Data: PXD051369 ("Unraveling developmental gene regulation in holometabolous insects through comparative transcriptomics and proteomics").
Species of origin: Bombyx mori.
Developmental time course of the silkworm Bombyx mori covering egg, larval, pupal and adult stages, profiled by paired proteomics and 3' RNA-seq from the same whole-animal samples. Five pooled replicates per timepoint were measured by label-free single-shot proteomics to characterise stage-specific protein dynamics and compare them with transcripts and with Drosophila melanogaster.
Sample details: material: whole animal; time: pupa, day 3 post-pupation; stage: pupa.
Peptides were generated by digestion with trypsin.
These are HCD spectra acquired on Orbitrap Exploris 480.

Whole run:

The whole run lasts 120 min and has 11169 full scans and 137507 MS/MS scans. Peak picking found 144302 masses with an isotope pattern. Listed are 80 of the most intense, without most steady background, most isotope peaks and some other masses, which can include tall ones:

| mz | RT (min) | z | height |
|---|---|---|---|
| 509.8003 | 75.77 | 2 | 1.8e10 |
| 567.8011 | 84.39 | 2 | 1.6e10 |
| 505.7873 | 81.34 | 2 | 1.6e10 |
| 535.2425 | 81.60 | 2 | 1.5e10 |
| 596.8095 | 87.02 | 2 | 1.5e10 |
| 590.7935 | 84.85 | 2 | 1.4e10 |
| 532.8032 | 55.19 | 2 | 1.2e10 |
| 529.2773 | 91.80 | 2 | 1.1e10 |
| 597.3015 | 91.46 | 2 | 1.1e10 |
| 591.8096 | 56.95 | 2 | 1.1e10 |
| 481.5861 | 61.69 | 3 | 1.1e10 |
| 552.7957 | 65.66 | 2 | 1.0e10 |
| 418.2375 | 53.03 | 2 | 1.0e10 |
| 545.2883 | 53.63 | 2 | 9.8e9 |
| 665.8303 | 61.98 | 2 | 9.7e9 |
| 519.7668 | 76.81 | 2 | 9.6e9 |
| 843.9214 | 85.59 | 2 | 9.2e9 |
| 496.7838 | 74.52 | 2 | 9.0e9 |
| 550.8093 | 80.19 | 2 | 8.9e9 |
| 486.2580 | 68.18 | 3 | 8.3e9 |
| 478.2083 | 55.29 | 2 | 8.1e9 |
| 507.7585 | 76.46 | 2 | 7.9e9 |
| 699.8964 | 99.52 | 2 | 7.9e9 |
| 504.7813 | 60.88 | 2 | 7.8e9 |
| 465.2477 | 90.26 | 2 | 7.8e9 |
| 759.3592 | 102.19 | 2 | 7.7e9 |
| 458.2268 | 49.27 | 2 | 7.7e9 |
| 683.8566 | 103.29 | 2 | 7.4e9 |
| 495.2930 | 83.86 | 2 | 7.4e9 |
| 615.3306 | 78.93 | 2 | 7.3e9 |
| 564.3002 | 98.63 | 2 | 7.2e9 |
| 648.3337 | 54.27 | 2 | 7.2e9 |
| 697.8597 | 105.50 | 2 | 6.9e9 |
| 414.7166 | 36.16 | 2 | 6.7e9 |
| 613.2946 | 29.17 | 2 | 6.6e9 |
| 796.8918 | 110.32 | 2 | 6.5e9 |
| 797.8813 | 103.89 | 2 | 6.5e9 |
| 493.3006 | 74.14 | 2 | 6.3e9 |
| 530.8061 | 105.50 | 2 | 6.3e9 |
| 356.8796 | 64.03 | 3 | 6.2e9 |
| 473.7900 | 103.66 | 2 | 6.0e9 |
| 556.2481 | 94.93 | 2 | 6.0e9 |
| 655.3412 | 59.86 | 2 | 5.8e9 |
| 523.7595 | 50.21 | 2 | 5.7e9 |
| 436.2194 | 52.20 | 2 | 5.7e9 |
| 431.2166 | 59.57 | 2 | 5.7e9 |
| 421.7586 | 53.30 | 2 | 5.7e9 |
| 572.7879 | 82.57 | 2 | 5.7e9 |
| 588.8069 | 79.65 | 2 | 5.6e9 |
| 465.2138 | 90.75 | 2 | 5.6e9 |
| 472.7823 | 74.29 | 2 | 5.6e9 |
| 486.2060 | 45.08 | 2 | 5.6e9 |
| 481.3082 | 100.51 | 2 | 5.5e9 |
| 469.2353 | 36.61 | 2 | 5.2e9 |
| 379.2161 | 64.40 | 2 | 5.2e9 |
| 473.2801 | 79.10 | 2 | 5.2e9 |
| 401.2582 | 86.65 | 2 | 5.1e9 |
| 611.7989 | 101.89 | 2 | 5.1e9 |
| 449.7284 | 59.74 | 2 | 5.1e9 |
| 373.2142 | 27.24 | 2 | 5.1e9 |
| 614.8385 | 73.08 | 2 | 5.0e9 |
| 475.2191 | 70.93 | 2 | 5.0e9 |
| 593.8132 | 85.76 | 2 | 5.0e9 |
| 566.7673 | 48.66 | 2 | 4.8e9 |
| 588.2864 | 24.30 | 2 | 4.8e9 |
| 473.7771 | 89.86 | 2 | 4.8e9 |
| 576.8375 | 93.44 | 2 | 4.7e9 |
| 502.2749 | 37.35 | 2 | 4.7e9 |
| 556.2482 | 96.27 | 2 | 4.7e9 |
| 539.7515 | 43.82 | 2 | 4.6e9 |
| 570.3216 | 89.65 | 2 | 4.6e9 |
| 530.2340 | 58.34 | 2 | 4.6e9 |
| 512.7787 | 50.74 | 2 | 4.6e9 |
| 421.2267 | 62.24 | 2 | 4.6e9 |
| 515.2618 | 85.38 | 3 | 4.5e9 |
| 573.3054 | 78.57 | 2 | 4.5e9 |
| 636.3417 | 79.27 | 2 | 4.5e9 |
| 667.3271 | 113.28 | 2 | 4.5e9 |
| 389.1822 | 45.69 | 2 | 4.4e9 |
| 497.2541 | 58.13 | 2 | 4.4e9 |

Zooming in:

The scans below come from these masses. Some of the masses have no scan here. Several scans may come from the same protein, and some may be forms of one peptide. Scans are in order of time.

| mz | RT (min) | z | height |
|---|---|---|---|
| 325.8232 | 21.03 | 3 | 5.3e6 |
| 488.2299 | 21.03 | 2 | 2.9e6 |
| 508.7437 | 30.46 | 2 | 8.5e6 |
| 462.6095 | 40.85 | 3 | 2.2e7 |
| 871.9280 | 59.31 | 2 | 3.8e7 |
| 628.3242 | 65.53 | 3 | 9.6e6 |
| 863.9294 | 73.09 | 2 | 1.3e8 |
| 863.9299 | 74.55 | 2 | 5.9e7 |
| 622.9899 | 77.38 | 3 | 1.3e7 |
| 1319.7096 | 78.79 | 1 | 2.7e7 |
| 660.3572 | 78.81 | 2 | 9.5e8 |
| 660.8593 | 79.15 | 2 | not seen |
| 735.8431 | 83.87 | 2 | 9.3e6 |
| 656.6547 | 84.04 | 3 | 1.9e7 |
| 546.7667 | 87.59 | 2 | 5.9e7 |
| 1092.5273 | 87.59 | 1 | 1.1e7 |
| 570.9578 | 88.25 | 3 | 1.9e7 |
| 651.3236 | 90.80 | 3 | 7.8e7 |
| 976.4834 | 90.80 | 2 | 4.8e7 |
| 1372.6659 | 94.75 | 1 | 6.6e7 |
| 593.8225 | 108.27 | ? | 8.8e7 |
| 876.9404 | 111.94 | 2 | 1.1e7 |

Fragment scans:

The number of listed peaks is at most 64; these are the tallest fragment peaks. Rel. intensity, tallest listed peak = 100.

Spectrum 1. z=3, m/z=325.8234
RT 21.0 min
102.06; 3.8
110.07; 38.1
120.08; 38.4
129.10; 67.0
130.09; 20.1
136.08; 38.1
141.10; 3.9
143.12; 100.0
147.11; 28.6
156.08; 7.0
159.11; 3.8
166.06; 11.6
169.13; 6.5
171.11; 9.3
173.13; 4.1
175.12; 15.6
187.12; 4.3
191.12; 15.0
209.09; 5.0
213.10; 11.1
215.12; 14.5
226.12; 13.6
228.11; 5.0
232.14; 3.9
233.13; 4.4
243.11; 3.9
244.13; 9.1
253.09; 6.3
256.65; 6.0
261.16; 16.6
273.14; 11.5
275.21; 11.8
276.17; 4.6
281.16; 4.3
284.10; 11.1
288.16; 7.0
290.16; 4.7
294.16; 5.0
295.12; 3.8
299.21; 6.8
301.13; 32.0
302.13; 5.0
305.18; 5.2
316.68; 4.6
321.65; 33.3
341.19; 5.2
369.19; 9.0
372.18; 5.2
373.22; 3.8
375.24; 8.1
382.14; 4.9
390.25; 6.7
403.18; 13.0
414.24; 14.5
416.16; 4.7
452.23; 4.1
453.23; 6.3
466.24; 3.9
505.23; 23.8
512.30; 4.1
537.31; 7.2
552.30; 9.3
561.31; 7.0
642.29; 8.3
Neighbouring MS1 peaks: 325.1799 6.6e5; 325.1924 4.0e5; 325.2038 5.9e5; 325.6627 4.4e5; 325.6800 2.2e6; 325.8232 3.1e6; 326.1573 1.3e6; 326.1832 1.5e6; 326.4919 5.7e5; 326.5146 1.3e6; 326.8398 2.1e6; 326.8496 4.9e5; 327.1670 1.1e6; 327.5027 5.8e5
Proposed sequence: GIYHN[+0.9840]ENK (confident)
From: arginine kinase (AK, K4PWX1)
Ions assigned:
| m/z | ion |
|---|---|
| 102.06 | immonium E |
| 110.07 | immonium H |
| 129.10 | y1-H2O |
| 130.09 | y1-NH3 |
| 136.08 | immonium Y |
| 143.12 | a2 |
| 147.11 | y1 |
| 171.11 | b2 |
| 244.13 | y2-NH3 |
| 253.09 | internal HN[+0.9840] |
| 261.16 | y2 |
| 273.14 | internal YH-CO |
| 301.13 | internal YH |
| 321.65 | y5^2+ |
| 382.14 | internal HN[+0.9840]E |
| 403.18 | y6^2+ |
| 416.16 | internal YHN[+0.9840] |
| 453.23 | b4-H2O |
| 505.23 | y4 |
| 642.29 | y5 |

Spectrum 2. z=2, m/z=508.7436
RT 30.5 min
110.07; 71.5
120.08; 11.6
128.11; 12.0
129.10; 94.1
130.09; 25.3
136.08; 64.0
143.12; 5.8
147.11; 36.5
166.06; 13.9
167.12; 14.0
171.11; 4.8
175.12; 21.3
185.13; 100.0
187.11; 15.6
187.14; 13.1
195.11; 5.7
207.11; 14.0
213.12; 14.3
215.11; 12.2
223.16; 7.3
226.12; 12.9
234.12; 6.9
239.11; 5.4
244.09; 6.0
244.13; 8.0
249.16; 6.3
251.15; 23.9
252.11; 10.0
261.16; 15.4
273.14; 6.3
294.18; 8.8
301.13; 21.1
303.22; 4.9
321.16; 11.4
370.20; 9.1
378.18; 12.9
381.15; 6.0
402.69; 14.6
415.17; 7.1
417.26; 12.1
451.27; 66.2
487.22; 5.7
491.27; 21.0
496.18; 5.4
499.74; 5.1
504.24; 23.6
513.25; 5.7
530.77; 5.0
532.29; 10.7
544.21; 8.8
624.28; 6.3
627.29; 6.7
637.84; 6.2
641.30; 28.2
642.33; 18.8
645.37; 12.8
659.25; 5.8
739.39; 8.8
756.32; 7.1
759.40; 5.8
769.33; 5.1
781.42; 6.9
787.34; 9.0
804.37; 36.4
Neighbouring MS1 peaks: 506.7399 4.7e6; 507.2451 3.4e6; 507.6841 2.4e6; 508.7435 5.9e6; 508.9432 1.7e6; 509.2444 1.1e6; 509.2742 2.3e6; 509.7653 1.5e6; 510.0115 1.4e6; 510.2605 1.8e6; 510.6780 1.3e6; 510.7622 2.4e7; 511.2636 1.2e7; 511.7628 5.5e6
Proposed sequence: [+42.0106]-GIYHNENK (probable)
From: arginine kinase (AK, K4PWX1)
Ions assigned:
| m/z | ion |
|---|---|
| 110.07 | immonium H |
| 129.10 | y1-H2O |
| 130.09 | y1-NH3 |
| 136.08 | immonium Y |
| 147.11 | y1 |
| 185.13 | a2 |
| 195.11 | b2-H2O |
| 213.12 | b2 |
| 244.09 | internal NE |
| 244.13 | y2-NH3 |
| 252.11 | internal HN |
| 261.16 | y2 |
| 273.14 | internal YH-CO |
| 301.13 | internal YH |
| 321.16 | y5^2+ |
| 381.15 | internal HNE |
| 402.69 | y6^2+ |
| 415.17 | internal YHN |
| 487.22 | y4-NH3 |
| 499.74 | prec-H2O^2+ |
| 504.24 | y4 |
| 513.25 | b4 |
| 544.21 | internal YHNE |
| 624.28 | y5-NH3 |
| 627.29 | b5 |
| 641.30 | y5 |
| 787.34 | y6-NH3 |
| 804.37 | y6 |

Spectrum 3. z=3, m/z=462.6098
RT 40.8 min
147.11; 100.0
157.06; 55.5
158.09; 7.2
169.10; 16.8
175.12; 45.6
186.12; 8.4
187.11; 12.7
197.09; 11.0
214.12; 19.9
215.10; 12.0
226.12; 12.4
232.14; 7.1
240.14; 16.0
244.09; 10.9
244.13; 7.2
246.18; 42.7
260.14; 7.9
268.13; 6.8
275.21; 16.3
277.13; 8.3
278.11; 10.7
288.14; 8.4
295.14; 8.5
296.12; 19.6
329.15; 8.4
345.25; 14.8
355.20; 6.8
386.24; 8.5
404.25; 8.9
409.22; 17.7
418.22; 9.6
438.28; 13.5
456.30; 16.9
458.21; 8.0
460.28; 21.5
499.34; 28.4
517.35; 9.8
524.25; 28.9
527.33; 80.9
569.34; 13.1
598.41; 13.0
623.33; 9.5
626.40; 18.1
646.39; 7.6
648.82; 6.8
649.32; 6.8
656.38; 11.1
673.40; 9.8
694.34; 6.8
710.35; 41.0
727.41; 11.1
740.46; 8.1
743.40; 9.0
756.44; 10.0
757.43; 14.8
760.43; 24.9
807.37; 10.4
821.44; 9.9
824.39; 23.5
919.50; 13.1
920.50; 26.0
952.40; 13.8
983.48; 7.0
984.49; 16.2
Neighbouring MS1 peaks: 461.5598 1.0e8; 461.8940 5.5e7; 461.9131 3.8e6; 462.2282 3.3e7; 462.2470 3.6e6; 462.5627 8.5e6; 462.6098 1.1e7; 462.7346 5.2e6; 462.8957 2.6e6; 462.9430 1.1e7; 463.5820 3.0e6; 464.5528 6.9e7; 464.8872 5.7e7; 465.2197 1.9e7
Proposed sequence: RLVSAVNEIEKK (confident)
From: arginine kinase (AK, K4PWX1)
Ions assigned:
| m/z | ion |
|---|---|
| 147.11 | y1 |
| 275.21 | y2 |
| 386.24 | y3-H2O |
| 404.25 | y3 |
| 438.28 | b4-H2O |
| 456.30 | b4 |
| 499.34 | a5 |
| 527.33 | b5 |
| 598.41 | a6 |
| 626.40 | b6 |
| 743.40 | y6-NH3 |
| 760.43 | y6 |

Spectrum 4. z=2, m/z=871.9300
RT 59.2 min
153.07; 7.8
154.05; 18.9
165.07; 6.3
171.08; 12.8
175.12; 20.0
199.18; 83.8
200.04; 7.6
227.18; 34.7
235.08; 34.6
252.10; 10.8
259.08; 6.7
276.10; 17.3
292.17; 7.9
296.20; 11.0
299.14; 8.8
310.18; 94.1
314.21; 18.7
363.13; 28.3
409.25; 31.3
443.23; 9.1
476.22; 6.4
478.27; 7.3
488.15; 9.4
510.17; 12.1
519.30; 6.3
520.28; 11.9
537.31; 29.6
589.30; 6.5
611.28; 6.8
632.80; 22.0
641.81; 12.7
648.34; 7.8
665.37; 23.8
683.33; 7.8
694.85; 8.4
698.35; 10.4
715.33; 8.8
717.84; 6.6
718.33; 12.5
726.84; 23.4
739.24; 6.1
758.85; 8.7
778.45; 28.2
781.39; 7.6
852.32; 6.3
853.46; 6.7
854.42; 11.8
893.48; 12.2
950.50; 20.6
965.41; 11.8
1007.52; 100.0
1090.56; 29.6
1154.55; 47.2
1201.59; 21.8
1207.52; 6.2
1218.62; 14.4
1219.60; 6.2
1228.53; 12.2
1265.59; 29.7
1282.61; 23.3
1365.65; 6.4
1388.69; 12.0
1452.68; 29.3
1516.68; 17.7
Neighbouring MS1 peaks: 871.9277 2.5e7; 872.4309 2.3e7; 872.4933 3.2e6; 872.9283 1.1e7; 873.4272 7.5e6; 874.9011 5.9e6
Proposed sequence: IISM[+15.9949]QM[+15.9949]GGDLQQVYK (confident)
From: arginine kinase (AK, K4PWX1)
Ions assigned:
| m/z | ion |
|---|---|
| 199.18 | a2 |
| 227.18 | b2 |
| 235.08 | internal SM[+15.9949] |
| 276.10 | internal M[+15.9949]Q |
| 292.17 | y2-H2O |
| 296.20 | b3-H2O |
| 310.18 | y2 |
| 314.21 | b3 |
| 363.13 | internal SM[+15.9949]Q |
| 409.25 | y3 |
| 443.23 | b4-H2O |
| 476.22 | internal ISM[+15.9949]Q |
| 510.17 | internal SM[+15.9949]QM[+15.9949] |
| 519.30 | y4-H2O |
| 520.28 | y4-NH3 |
| 537.31 | y4 |
| 589.30 | b5 |
| 632.80 | y11-H2O^2+ |
| 641.81 | y11^2+ |
| 648.34 | y5-NH3 |
| 665.37 | y5 |
| 683.33 | y12-CH4SO^2+ |
| 715.33 | y12^2+ |
| 718.33 | b6-H2O |
| 726.84 | y13-CH4SO^2+ |
| 758.85 | y13^2+ |
| 778.45 | y6 |
| 893.48 | y7 |
| 950.50 | y8 |
| 965.41 | b9 |
| 1007.52 | y9 |
| 1090.56 | y10-CH4SO |
| 1154.55 | y10 |
| 1218.62 | y11-CH4SO |
| 1265.59 | y11-NH3 |
| 1282.61 | y11 |
| 1365.65 | y12-CH4SO |
| 1452.68 | y13-CH4SO |
| 1516.68 | y13 |

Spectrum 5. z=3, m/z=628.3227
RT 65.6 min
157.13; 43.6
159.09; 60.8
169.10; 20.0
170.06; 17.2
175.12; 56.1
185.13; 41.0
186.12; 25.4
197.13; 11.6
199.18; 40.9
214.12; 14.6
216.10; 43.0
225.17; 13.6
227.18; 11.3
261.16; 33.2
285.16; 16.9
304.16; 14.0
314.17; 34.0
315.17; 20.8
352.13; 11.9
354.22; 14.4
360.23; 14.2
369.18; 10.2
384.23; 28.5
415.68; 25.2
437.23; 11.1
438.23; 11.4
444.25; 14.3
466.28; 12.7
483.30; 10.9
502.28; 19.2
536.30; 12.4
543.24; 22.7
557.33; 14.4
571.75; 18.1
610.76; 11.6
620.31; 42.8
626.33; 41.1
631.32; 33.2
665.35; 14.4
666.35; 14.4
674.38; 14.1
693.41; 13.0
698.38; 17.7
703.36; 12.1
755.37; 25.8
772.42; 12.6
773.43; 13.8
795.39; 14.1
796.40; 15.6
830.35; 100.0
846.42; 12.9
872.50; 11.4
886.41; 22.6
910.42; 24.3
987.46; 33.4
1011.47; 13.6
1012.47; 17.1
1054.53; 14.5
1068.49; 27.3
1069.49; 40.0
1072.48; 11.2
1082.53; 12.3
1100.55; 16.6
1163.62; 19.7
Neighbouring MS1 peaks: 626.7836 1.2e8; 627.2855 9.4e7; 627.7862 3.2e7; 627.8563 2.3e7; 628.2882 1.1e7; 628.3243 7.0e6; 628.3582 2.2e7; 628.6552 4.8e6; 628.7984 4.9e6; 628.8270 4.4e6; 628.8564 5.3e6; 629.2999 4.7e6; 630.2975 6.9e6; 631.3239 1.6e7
Proposed sequence: IISM[+15.9949]QMGGDLQQVYKR (possible); IISMQM[+15.9949]GGDLQQVYKR (possible)
Same sequence; the site is what is uncertain.
From: arginine kinase (AK, K4PWX1)
Ions assigned, assuming the first:
| m/z | ion |
|---|---|
| 175.12 | y1 |
| 199.18 | a2 |
| 227.18 | b2 |
| 466.28 | y3 |
| 693.41 | y5 |
| 1163.62 | y10 |

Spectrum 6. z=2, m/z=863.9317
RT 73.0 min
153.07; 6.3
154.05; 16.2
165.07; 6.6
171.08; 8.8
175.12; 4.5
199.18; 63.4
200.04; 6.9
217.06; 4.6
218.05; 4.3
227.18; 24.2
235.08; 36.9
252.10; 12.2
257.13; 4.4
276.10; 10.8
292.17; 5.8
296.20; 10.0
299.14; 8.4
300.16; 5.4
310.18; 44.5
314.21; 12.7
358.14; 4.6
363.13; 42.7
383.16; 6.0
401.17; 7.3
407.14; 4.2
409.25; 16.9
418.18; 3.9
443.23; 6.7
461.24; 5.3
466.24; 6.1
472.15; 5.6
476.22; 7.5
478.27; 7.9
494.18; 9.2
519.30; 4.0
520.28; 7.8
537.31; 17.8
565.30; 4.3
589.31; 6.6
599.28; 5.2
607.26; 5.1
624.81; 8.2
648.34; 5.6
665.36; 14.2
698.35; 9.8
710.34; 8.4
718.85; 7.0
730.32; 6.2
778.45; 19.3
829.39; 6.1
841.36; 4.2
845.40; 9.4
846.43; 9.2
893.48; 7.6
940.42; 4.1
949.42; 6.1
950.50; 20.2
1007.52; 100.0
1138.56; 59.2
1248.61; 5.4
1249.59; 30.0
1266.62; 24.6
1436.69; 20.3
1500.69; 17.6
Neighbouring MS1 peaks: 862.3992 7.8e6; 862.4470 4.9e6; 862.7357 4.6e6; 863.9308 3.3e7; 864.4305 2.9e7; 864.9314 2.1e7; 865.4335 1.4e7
Against scan 4, this peptide measures about 16.00 Da lighter. Shared peaks include that scan's y2, y3, y4, y5, y6, y7, y8 and y9. Moved by the same mass: scan 4's b9 to 949.42, y10 to 1138.56, y11 to 1266.62, y13 to 1500.69.
Proposed sequence: IISM[+15.9949]QMGGDLQQVYK (confident)
From: arginine kinase (AK, K4PWX1)
Ions assigned:
| m/z | ion |
|---|---|
| 199.18 | a2 |
| 217.06 | internal SM[+15.9949]-H2O |
| 227.18 | b2 |
| 235.08 | internal SM[+15.9949] |
| 257.13 | internal QQ |
| 276.10 | internal M[+15.9949]Q |
| 292.17 | y2-H2O |
| 296.20 | b3-H2O |
| 310.18 | y2 |
| 314.21 | b3 |
| 363.13 | internal SM[+15.9949]Q |
| 407.14 | internal M[+15.9949]QM |
| 409.25 | y3 |
| 443.23 | b4-H2O |
| 461.24 | b4 |
| 494.18 | internal SM[+15.9949]QM |
| 520.28 | y4-NH3 |
| 537.31 | y4 |
| 589.31 | b5 |
| 624.81 | y11-H2O^2+ |
| 648.34 | y5-NH3 |
| 665.36 | y5 |
| 778.45 | y6 |
| 893.48 | y7 |
| 949.42 | b9 |
| 950.50 | y8 |
| 1007.52 | y9 |
| 1138.56 | y10 |
| 1248.61 | y11-H2O |
| 1249.59 | y11-NH3 |
| 1266.62 | y11 |
| 1436.69 | y13-CH4SO |
| 1500.69 | y13 |

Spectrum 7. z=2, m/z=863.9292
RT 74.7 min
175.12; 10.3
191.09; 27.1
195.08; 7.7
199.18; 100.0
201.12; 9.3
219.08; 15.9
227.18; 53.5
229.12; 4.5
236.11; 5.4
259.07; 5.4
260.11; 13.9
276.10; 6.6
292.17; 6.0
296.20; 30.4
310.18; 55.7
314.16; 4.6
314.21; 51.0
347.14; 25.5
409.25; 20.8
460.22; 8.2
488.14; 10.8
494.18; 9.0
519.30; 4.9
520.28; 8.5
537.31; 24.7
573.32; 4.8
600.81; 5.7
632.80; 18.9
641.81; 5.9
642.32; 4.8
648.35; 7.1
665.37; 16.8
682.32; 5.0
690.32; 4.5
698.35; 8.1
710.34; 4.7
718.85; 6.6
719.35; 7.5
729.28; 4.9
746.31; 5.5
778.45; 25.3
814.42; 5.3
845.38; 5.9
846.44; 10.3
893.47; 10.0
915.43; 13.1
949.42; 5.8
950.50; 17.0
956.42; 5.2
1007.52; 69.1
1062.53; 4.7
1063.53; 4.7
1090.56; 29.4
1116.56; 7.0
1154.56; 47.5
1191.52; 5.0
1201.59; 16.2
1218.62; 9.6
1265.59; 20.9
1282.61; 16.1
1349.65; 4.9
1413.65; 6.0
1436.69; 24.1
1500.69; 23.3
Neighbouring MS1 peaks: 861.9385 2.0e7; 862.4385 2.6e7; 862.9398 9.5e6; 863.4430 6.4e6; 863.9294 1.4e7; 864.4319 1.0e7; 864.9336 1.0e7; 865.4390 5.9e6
The same precursor as scan 6, but 2 min later. A modification may sit on another residue here, which would move the fragments between the two sites. Shared peaks include scan 6's y3, y4, y5, y6, y7, y8, y9 and y13.
Proposed sequence: IISMQM[+15.9949]GGDLQQVYK (confident)
From: arginine kinase (AK, K4PWX1)
Ions assigned:
| m/z | ion |
|---|---|
| 191.09 | internal SM-CO |
| 199.18 | a2 |
| 201.12 | internal IS |
| 219.08 | internal SM |
| 227.18 | b2 |
| 229.12 | internal DL |
| 260.11 | internal MQ |
| 276.10 | internal QM[+15.9949] |
| 292.17 | y2-H2O |
| 296.20 | b3-H2O |
| 310.18 | y2 |
| 314.21 | b3 |
| 347.14 | internal SMQ |
| 409.25 | y3 |
| 460.22 | internal ISMQ |
| 494.18 | internal SMQM[+15.9949] |
| 520.28 | y4-NH3 |
| 537.31 | y4 |
| 632.80 | y11-H2O^2+ |
| 641.81 | y11^2+ |
| 648.35 | y5-NH3 |
| 665.37 | y5 |
| 778.45 | y6 |
| 893.47 | y7 |
| 949.42 | b9 |
| 950.50 | y8 |
| 1007.52 | y9 |
| 1090.56 | y10-CH4SO |
| 1154.56 | y10 |
| 1218.62 | y11-CH4SO |
| 1265.59 | y11-NH3 |
| 1282.61 | y11 |
| 1349.65 | y12-CH4SO |
| 1413.65 | y12 |
| 1436.69 | y13-CH4SO |
| 1500.69 | y13 |

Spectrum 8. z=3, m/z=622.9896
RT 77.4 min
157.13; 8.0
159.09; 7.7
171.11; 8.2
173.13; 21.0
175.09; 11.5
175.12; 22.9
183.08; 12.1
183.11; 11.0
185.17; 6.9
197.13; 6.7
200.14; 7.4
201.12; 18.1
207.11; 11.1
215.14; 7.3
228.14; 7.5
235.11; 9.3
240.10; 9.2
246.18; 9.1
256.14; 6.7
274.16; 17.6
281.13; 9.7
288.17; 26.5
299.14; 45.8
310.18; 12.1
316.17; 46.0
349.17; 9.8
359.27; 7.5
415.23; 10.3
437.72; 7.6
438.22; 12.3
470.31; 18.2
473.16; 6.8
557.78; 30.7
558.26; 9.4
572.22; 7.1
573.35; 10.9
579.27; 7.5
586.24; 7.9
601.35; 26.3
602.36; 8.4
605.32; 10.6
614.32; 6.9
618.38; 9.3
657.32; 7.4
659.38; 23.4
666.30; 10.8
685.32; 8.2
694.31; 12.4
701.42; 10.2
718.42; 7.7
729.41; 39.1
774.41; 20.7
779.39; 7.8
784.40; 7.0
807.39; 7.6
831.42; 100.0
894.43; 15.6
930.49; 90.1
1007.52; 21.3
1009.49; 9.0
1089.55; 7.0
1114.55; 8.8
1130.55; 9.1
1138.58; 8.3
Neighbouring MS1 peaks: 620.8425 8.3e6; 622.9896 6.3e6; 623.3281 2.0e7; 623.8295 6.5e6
Against scan 6, the neutral mass is about 140.10 Da heavier. The peaks in common include that scan's y2 and y9. Shifted by that mass: that scan's b4 to 601.35 (b5 here), b5 to 729.41 (b6 here).
Proposed sequence: RIISMQMGGDLQQVYK (likely)
From: arginine kinase (AK, K4PWX1), if the peptide is right
Ions assigned:
| m/z | ion |
|---|---|
| 310.18 | y2 |
| 470.31 | b4 |
| 573.35 | a5 |
| 601.35 | b5 |
| 657.32 | b12-NH3^2+ |
| 729.41 | b6 |
| 1007.52 | y9 |

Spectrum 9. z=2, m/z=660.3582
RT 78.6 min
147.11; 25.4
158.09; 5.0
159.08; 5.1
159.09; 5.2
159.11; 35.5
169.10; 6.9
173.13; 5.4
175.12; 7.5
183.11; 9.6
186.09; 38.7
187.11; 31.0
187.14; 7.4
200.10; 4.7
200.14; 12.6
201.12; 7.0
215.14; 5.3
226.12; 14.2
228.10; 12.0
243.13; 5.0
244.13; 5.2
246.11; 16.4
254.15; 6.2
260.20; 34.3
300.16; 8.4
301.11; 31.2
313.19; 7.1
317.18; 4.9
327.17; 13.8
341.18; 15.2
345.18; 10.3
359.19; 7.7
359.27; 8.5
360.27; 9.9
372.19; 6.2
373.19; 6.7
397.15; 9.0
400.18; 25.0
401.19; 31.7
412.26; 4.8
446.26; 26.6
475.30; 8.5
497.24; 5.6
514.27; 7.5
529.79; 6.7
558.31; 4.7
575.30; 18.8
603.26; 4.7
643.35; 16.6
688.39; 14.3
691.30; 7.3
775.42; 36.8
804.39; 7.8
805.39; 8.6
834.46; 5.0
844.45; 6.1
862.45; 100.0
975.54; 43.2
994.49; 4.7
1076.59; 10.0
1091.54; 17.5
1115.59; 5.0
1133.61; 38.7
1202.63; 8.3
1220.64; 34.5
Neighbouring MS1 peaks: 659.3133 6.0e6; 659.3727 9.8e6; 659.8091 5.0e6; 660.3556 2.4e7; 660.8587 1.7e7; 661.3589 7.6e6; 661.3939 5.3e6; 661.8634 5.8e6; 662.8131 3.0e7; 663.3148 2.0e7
Proposed sequence: VSGTLSSLEGELK (confident)
From: arginine kinase (AK, K4PWX1)
Ions assigned:
| m/z | ion |
|---|---|
| 147.11 | y1 |
| 159.08 | internal GT |
| 159.11 | a2 |
| 169.10 | b2-H2O |
| 173.13 | internal LS-CO |
| 183.11 | internal LS-H2O |
| 187.11 | b2 |
| 201.12 | internal LS |
| 215.14 | internal TL |
| 226.12 | b3-H2O |
| 228.10 | internal SGT-H2O |
| 243.13 | internal LE |
| 244.13 | b3 |
| 246.11 | internal SGT |
| 260.20 | y2 |
| 300.16 | internal LEG |
| 317.18 | a4 |
| 327.17 | b4-H2O |
| 345.18 | b4 |
| 359.19 | internal SGTL |
| 446.26 | y4 |
| 529.79 | y10-H2O^2+ |
| 558.31 | y11-H2O^2+ |
| 575.30 | y5 |
| 688.39 | y6 |
| 775.42 | y7 |
| 844.45 | y8-H2O |
| 862.45 | y8 |
| 975.54 | y9 |
| 1076.59 | y10 |
| 1115.59 | y11-H2O |
| 1133.61 | y11 |
| 1202.63 | y12-H2O |
| 1220.64 | y12 |

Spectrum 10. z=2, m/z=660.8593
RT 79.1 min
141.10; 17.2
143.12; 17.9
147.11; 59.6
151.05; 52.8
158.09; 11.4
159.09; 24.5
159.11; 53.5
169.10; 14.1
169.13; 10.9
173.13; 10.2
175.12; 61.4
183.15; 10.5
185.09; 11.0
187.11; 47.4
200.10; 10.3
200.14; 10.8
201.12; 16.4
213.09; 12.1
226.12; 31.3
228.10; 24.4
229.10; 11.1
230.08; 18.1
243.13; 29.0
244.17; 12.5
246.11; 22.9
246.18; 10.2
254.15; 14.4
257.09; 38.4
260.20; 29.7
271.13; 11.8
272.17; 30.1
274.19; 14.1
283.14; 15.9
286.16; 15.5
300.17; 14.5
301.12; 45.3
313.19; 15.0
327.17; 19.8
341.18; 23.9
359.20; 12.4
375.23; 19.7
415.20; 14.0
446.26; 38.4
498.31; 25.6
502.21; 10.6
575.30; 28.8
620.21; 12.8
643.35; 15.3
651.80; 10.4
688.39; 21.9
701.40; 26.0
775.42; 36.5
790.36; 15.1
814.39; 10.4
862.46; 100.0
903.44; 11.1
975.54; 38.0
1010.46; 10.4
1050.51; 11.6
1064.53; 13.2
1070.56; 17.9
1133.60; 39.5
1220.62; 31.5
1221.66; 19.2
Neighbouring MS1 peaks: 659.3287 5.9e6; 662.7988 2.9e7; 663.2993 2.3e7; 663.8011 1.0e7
Proposed sequence: VSGTLSSLEGELK at M+1 (confident)
From: arginine kinase (AK, K4PWX1)
Ions assigned:
| m/z | ion |
|---|---|
| 147.11 | y1 |
| 159.11 | a2 |
| 169.10 | b2-H2O |
| 187.11 | b2 |
| 226.12 | b3-H2O |
| 228.10 | internal SGT-H2O |
| 246.11 | internal SGT |
| 260.20 | y2 |
| 327.17 | b4-H2O |
| 446.26 | y4 |
| 575.30 | y5 |
| 688.39 | y6 |
| 775.42 | y7 |
| 862.46 | y8 |
| 975.54 | y9 |
| 1133.60 | y11 |
| 1220.62 | y12 |

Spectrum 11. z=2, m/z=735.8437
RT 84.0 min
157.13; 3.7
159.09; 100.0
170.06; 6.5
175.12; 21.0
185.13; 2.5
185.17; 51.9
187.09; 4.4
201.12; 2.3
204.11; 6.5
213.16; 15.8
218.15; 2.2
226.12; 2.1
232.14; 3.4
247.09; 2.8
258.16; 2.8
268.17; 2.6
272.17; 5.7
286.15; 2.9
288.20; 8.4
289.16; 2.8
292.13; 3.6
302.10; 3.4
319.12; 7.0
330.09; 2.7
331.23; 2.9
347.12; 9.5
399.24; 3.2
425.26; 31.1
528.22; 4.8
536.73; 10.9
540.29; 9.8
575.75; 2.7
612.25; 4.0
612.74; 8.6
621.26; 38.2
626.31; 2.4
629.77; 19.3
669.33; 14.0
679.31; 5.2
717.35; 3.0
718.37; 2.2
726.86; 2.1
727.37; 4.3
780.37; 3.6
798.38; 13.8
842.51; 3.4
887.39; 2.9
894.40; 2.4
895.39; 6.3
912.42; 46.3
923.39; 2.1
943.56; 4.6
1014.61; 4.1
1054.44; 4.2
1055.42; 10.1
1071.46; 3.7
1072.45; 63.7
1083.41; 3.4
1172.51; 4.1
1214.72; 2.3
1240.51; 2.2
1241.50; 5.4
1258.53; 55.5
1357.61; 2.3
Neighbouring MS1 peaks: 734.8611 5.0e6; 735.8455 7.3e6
Proposed sequence: LVWC[+57.0215]NEEDHLR (confident)
From: arginine kinase (AK, K4PWX1)
Ions assigned:
| m/z | ion |
|---|---|
| 159.09 | immonium W |
| 175.12 | y1 |
| 185.17 | a2 |
| 213.16 | b2 |
| 288.20 | y2 |
| 319.12 | internal WC[+57.0215]-CO |
| 347.12 | internal WC[+57.0215] |
| 399.24 | b3 |
| 425.26 | y3 |
| 528.22 | y8-NH3^2+ |
| 536.73 | y8^2+ |
| 540.29 | y4 |
| 621.26 | y9-NH3^2+ |
| 629.77 | y9^2+ |
| 669.33 | y5 |
| 679.31 | y10^2+ |
| 780.37 | y6-H2O |
| 798.38 | y6 |
| 895.39 | y7-NH3 |
| 912.42 | y7 |
| 1054.44 | y8-H2O |
| 1055.42 | y8-NH3 |
| 1072.45 | y8 |
| 1241.50 | y9-NH3 |
| 1258.53 | y9 |
| 1357.61 | y10 |

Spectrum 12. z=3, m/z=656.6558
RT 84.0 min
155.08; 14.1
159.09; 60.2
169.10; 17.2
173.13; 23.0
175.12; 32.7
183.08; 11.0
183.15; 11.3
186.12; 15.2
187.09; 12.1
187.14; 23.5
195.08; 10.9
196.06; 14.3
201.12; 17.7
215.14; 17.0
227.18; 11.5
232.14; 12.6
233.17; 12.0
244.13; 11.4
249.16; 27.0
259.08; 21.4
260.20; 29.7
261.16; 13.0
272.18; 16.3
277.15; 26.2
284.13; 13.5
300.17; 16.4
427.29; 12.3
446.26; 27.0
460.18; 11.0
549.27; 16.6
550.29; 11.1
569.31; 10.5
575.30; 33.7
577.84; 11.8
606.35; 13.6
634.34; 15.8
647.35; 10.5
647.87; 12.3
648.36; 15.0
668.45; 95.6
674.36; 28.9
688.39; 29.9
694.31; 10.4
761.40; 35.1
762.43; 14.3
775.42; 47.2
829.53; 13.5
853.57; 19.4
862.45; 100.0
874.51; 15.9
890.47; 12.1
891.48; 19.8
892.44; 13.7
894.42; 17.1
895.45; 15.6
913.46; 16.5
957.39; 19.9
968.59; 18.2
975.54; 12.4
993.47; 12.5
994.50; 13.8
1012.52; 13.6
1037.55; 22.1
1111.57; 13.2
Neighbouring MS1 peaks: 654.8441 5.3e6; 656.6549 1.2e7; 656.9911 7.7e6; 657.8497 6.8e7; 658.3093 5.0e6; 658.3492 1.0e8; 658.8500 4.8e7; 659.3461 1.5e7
Compared with scan 9, the neutral mass is about 648.24 Da heavier. Recurring here: that scan's y2, y4, y5, y6, y7, y8 and y9.
Proposed sequence: EM[+15.9949]EDKVSGTLSSLEGELK (probable)
From: arginine kinase (AK, K4PWX1)
Ions assigned:
| m/z | ion |
|---|---|
| 244.13 | internal VSG |
| 259.08 | b2-H2O |
| 260.20 | y2 |
| 446.26 | y4 |
| 575.30 | y5 |
| 688.39 | y6 |
| 775.42 | y7 |
| 862.45 | y8 |
| 975.54 | y9 |

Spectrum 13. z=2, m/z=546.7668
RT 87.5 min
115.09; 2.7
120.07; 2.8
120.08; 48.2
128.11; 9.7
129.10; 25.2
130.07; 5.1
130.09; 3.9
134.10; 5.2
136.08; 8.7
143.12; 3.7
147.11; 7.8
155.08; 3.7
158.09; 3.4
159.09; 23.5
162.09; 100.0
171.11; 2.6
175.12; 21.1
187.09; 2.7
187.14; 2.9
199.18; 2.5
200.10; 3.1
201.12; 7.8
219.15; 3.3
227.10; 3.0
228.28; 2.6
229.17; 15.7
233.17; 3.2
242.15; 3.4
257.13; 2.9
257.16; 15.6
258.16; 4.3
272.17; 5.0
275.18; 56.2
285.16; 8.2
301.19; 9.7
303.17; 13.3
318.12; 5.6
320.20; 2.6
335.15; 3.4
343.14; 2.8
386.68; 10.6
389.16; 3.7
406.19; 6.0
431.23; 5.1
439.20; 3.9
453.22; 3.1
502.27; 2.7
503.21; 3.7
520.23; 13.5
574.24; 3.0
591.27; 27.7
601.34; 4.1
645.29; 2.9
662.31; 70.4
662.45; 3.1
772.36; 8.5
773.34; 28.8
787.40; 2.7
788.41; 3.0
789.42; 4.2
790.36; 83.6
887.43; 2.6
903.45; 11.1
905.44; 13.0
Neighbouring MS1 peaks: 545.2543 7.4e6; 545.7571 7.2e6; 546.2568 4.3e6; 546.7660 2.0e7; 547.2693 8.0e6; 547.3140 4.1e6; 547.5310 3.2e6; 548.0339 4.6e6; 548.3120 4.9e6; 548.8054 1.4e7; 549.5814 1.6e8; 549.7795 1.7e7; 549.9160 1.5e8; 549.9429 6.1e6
Proposed sequence: [+42.0106]-FLQAANAC[+57.0215]R (probable)
From: arginine kinase (AK, K4PWX1)
Ions assigned:
| m/z | ion |
|---|---|
| 120.08 | immonium F |
| 158.09 | y1-NH3 |
| 162.09 | a1 |
| 175.12 | y1 |
| 200.10 | internal QA |
| 242.15 | internal LQ |
| 275.18 | a2 |
| 285.16 | b2-H2O |
| 303.17 | b2 |
| 318.12 | y2-NH3 |
| 335.15 | y2 |
| 389.16 | y3-NH3 |
| 406.19 | y3 |
| 431.23 | b3 |
| 502.27 | b4 |
| 503.21 | y4-NH3 |
| 520.23 | y4 |
| 574.24 | y5-NH3 |
| 591.27 | y5 |
| 662.31 | y6 |
| 773.34 | y7-NH3 |
| 790.36 | y7 |
| 903.45 | y8 |

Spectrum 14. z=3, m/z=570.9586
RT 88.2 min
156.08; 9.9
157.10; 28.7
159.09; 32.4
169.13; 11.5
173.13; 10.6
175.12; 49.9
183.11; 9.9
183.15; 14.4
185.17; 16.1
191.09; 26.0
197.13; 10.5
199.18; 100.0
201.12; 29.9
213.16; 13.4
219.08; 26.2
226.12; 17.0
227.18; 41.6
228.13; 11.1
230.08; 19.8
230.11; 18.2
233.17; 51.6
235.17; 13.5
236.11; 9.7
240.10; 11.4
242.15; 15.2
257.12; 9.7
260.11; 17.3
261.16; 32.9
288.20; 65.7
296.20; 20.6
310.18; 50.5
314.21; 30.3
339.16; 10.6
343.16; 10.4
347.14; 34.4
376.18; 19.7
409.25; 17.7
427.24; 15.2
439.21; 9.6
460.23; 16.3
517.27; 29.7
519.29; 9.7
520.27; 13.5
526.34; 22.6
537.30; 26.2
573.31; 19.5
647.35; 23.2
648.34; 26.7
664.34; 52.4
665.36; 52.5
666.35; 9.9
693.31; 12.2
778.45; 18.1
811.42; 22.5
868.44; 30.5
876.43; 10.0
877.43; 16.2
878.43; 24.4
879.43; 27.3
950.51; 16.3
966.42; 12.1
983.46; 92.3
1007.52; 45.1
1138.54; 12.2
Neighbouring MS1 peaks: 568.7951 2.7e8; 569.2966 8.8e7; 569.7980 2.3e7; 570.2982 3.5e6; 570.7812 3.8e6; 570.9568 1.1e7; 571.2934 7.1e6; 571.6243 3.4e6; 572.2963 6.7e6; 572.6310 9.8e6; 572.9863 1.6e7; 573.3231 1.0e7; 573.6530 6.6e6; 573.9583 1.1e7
Relative to scan 7, this peptide measures about 15.99 Da lighter. Recurring here: that scan's b3, y2, y3, y4, y5, y6, y8 and y9. Moved by the same mass: that scan's y10 to 1138.54.
Proposed sequence: IISMQMGGDLQQVYK (confident)
From: arginine kinase (AK, K4PWX1)
Ions assigned:
| m/z | ion |
|---|---|
| 199.18 | a2 |
| 227.18 | b2 |
| 230.08 | internal GGD |
| 296.20 | b3-H2O |
| 310.18 | y2 |
| 314.21 | b3 |
| 343.16 | internal GGDL |
| 347.14 | internal SMQ |
| 409.25 | y3 |
| 427.24 | b4-H2O |
| 460.23 | internal ISMQ |
| 520.27 | y4-NH3 |
| 537.30 | y4 |
| 573.31 | b5 |
| 648.34 | y5-NH3 |
| 665.36 | y5 |
| 778.45 | y6 |
| 950.51 | y8 |
| 1007.52 | y9 |
| 1138.54 | y10 |

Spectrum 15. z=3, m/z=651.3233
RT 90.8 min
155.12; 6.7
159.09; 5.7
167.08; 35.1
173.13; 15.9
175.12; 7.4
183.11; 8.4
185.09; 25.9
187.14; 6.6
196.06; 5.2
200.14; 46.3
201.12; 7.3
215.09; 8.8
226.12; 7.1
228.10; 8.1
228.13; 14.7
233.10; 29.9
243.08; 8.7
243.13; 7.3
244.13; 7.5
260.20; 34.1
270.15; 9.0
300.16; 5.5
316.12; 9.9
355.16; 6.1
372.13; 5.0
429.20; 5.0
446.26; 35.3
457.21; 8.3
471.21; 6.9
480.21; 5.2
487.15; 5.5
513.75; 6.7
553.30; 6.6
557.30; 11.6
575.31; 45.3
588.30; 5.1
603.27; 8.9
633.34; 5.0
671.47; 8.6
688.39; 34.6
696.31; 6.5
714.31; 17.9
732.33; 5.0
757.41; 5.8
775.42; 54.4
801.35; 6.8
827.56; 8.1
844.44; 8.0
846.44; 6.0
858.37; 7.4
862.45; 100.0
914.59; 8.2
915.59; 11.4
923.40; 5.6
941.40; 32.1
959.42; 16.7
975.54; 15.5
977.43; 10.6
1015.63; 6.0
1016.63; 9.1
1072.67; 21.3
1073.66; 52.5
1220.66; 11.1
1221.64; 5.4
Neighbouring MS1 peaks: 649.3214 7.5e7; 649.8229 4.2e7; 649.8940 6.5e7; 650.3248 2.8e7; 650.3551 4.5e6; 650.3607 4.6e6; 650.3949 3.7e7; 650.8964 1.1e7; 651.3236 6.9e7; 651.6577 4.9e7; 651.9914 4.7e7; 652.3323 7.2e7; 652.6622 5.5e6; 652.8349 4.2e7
Against scan 12, this peptide measures about 16.00 Da lighter. The peaks in common include scan 12's y2, y4, y5, y6, y7, y8 and y9.
Proposed sequence: EMEDKVSGTLSSLEGELK (confident)
From: arginine kinase (AK, K4PWX1)
Ions assigned:
| m/z | ion |
|---|---|
| 173.13 | internal LS-CO |
| 183.11 | internal LS-H2O |
| 201.12 | internal LS |
| 233.10 | a2 |
| 243.08 | b2-H2O |
| 243.13 | internal LE |
| 244.13 | internal DK |
| 260.20 | y2 |
| 300.16 | internal LEG |
| 316.12 | internal EGE |
| 372.13 | b3-H2O |
| 429.20 | internal LEGE |
| 446.26 | y4 |
| 480.21 | b9-H2O^2+ |
| 487.15 | b4-H2O |
| 557.30 | y5-H2O |
| 575.31 | y5 |
| 688.39 | y6 |
| 714.31 | b6-H2O |
| 732.33 | b6 |
| 757.41 | y7-H2O |
| 775.42 | y7 |
| 801.35 | b7-H2O |
| 844.44 | y8-H2O |
| 846.44 | y16^2+ |
| 858.37 | b8-H2O |
| 862.45 | y8 |
| 959.42 | b9-H2O |
| 975.54 | y9 |
| 977.43 | b9 |
| 1220.66 | y12 |

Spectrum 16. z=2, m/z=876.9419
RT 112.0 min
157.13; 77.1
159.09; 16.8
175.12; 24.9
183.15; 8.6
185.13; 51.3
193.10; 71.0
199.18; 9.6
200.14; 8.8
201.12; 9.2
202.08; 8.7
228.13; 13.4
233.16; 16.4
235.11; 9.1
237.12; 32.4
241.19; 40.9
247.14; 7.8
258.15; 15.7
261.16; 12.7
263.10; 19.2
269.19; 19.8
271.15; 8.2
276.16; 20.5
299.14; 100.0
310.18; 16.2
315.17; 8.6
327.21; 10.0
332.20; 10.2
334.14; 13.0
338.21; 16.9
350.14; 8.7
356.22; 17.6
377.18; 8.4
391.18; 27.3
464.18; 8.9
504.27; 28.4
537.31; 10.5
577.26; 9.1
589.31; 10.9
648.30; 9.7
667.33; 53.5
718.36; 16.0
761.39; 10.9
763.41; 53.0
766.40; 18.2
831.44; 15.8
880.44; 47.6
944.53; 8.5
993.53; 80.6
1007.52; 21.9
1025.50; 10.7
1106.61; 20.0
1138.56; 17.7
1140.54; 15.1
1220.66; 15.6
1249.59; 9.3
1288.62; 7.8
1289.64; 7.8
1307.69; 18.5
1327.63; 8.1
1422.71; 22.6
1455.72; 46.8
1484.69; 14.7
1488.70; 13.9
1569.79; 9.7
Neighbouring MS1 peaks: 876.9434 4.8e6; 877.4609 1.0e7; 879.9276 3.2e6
Proposed sequence: [+42.0106]-IISMQMGGDLQQVYK (unlikely)
From: arginine kinase (AK, K4PWX1), if the peptide is right
Ions assigned:
| m/z | ion |
|---|---|
| 241.19 | a2 |
| 269.19 | b2 |
| 310.18 | y2 |
| 338.21 | b3-H2O |
| 356.22 | b3 |
| 504.27 | y9^2+ |
| 537.31 | y4 |
| 1007.52 | y9 |
| 1138.56 | y10 |
| 1249.59 | y11-NH3 |
| 1327.63 | b12-NH3 |
| 1484.69 | y13 |

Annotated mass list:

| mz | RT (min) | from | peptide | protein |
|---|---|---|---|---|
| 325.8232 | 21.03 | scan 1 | GIYHN[+0.9840]ENK | arginine kinase (K4PWX1) |
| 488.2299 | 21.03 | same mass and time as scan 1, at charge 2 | GIYHN[+0.9840]ENK | arginine kinase (K4PWX1) |
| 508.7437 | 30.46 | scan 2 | [+42.0106]-GIYHNENK | arginine kinase (K4PWX1) |
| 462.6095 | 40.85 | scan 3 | RLVSAVNEIEKK | arginine kinase (K4PWX1) |
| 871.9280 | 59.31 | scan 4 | IISM[+15.9949]QM[+15.9949]GGDLQQVYK | arginine kinase (K4PWX1) |
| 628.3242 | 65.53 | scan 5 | IISM[+15.9949]QMGGDLQQVYKR (site uncertain) | arginine kinase (K4PWX1) |
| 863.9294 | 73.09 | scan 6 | IISM[+15.9949]QMGGDLQQVYK | arginine kinase (K4PWX1) |
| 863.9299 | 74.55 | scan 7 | IISMQM[+15.9949]GGDLQQVYK | arginine kinase (K4PWX1) |
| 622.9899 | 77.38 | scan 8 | RIISMQMGGDLQQVYK (uncertain) | arginine kinase (K4PWX1), if the peptide is right |
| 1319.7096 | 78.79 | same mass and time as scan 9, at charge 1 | VSGTLSSLEGELK | arginine kinase (K4PWX1) |
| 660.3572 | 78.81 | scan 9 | VSGTLSSLEGELK | arginine kinase (K4PWX1) |
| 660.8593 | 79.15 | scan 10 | VSGTLSSLEGELK at M+1 | arginine kinase (K4PWX1) |
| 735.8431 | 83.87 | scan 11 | LVWC[+57.0215]NEEDHLR | arginine kinase (K4PWX1) |
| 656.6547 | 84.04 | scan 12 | EM[+15.9949]EDKVSGTLSSLEGELK | arginine kinase (K4PWX1) |
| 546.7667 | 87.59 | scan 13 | [+42.0106]-FLQAANAC[+57.0215]R | arginine kinase (K4PWX1) |
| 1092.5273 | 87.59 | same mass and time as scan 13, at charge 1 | [+42.0106]-FLQAANAC[+57.0215]R | arginine kinase (K4PWX1) |
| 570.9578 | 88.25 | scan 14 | IISMQMGGDLQQVYK | arginine kinase (K4PWX1) |
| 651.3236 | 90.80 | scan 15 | EMEDKVSGTLSSLEGELK | arginine kinase (K4PWX1) |
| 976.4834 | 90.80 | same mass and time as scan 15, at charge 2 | EMEDKVSGTLSSLEGELK | arginine kinase (K4PWX1) |
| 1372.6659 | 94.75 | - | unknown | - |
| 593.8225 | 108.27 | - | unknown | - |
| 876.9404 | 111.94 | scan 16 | [+42.0106]-IISMQMGGDLQQVYK (only a guess) | arginine kinase (K4PWX1), if the peptide is right |

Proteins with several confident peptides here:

- Scans 1, 2, 3, 4, 5, 6, 7, 9, 10, 11, 12, 13, 14 and 15: 8 peptides of arginine kinase (AK, K4PWX1). These scans cover residues 176-193, 223-231, 238-245 and 248-285 of its 385 residues. Scans 8 and 16 may belong here too.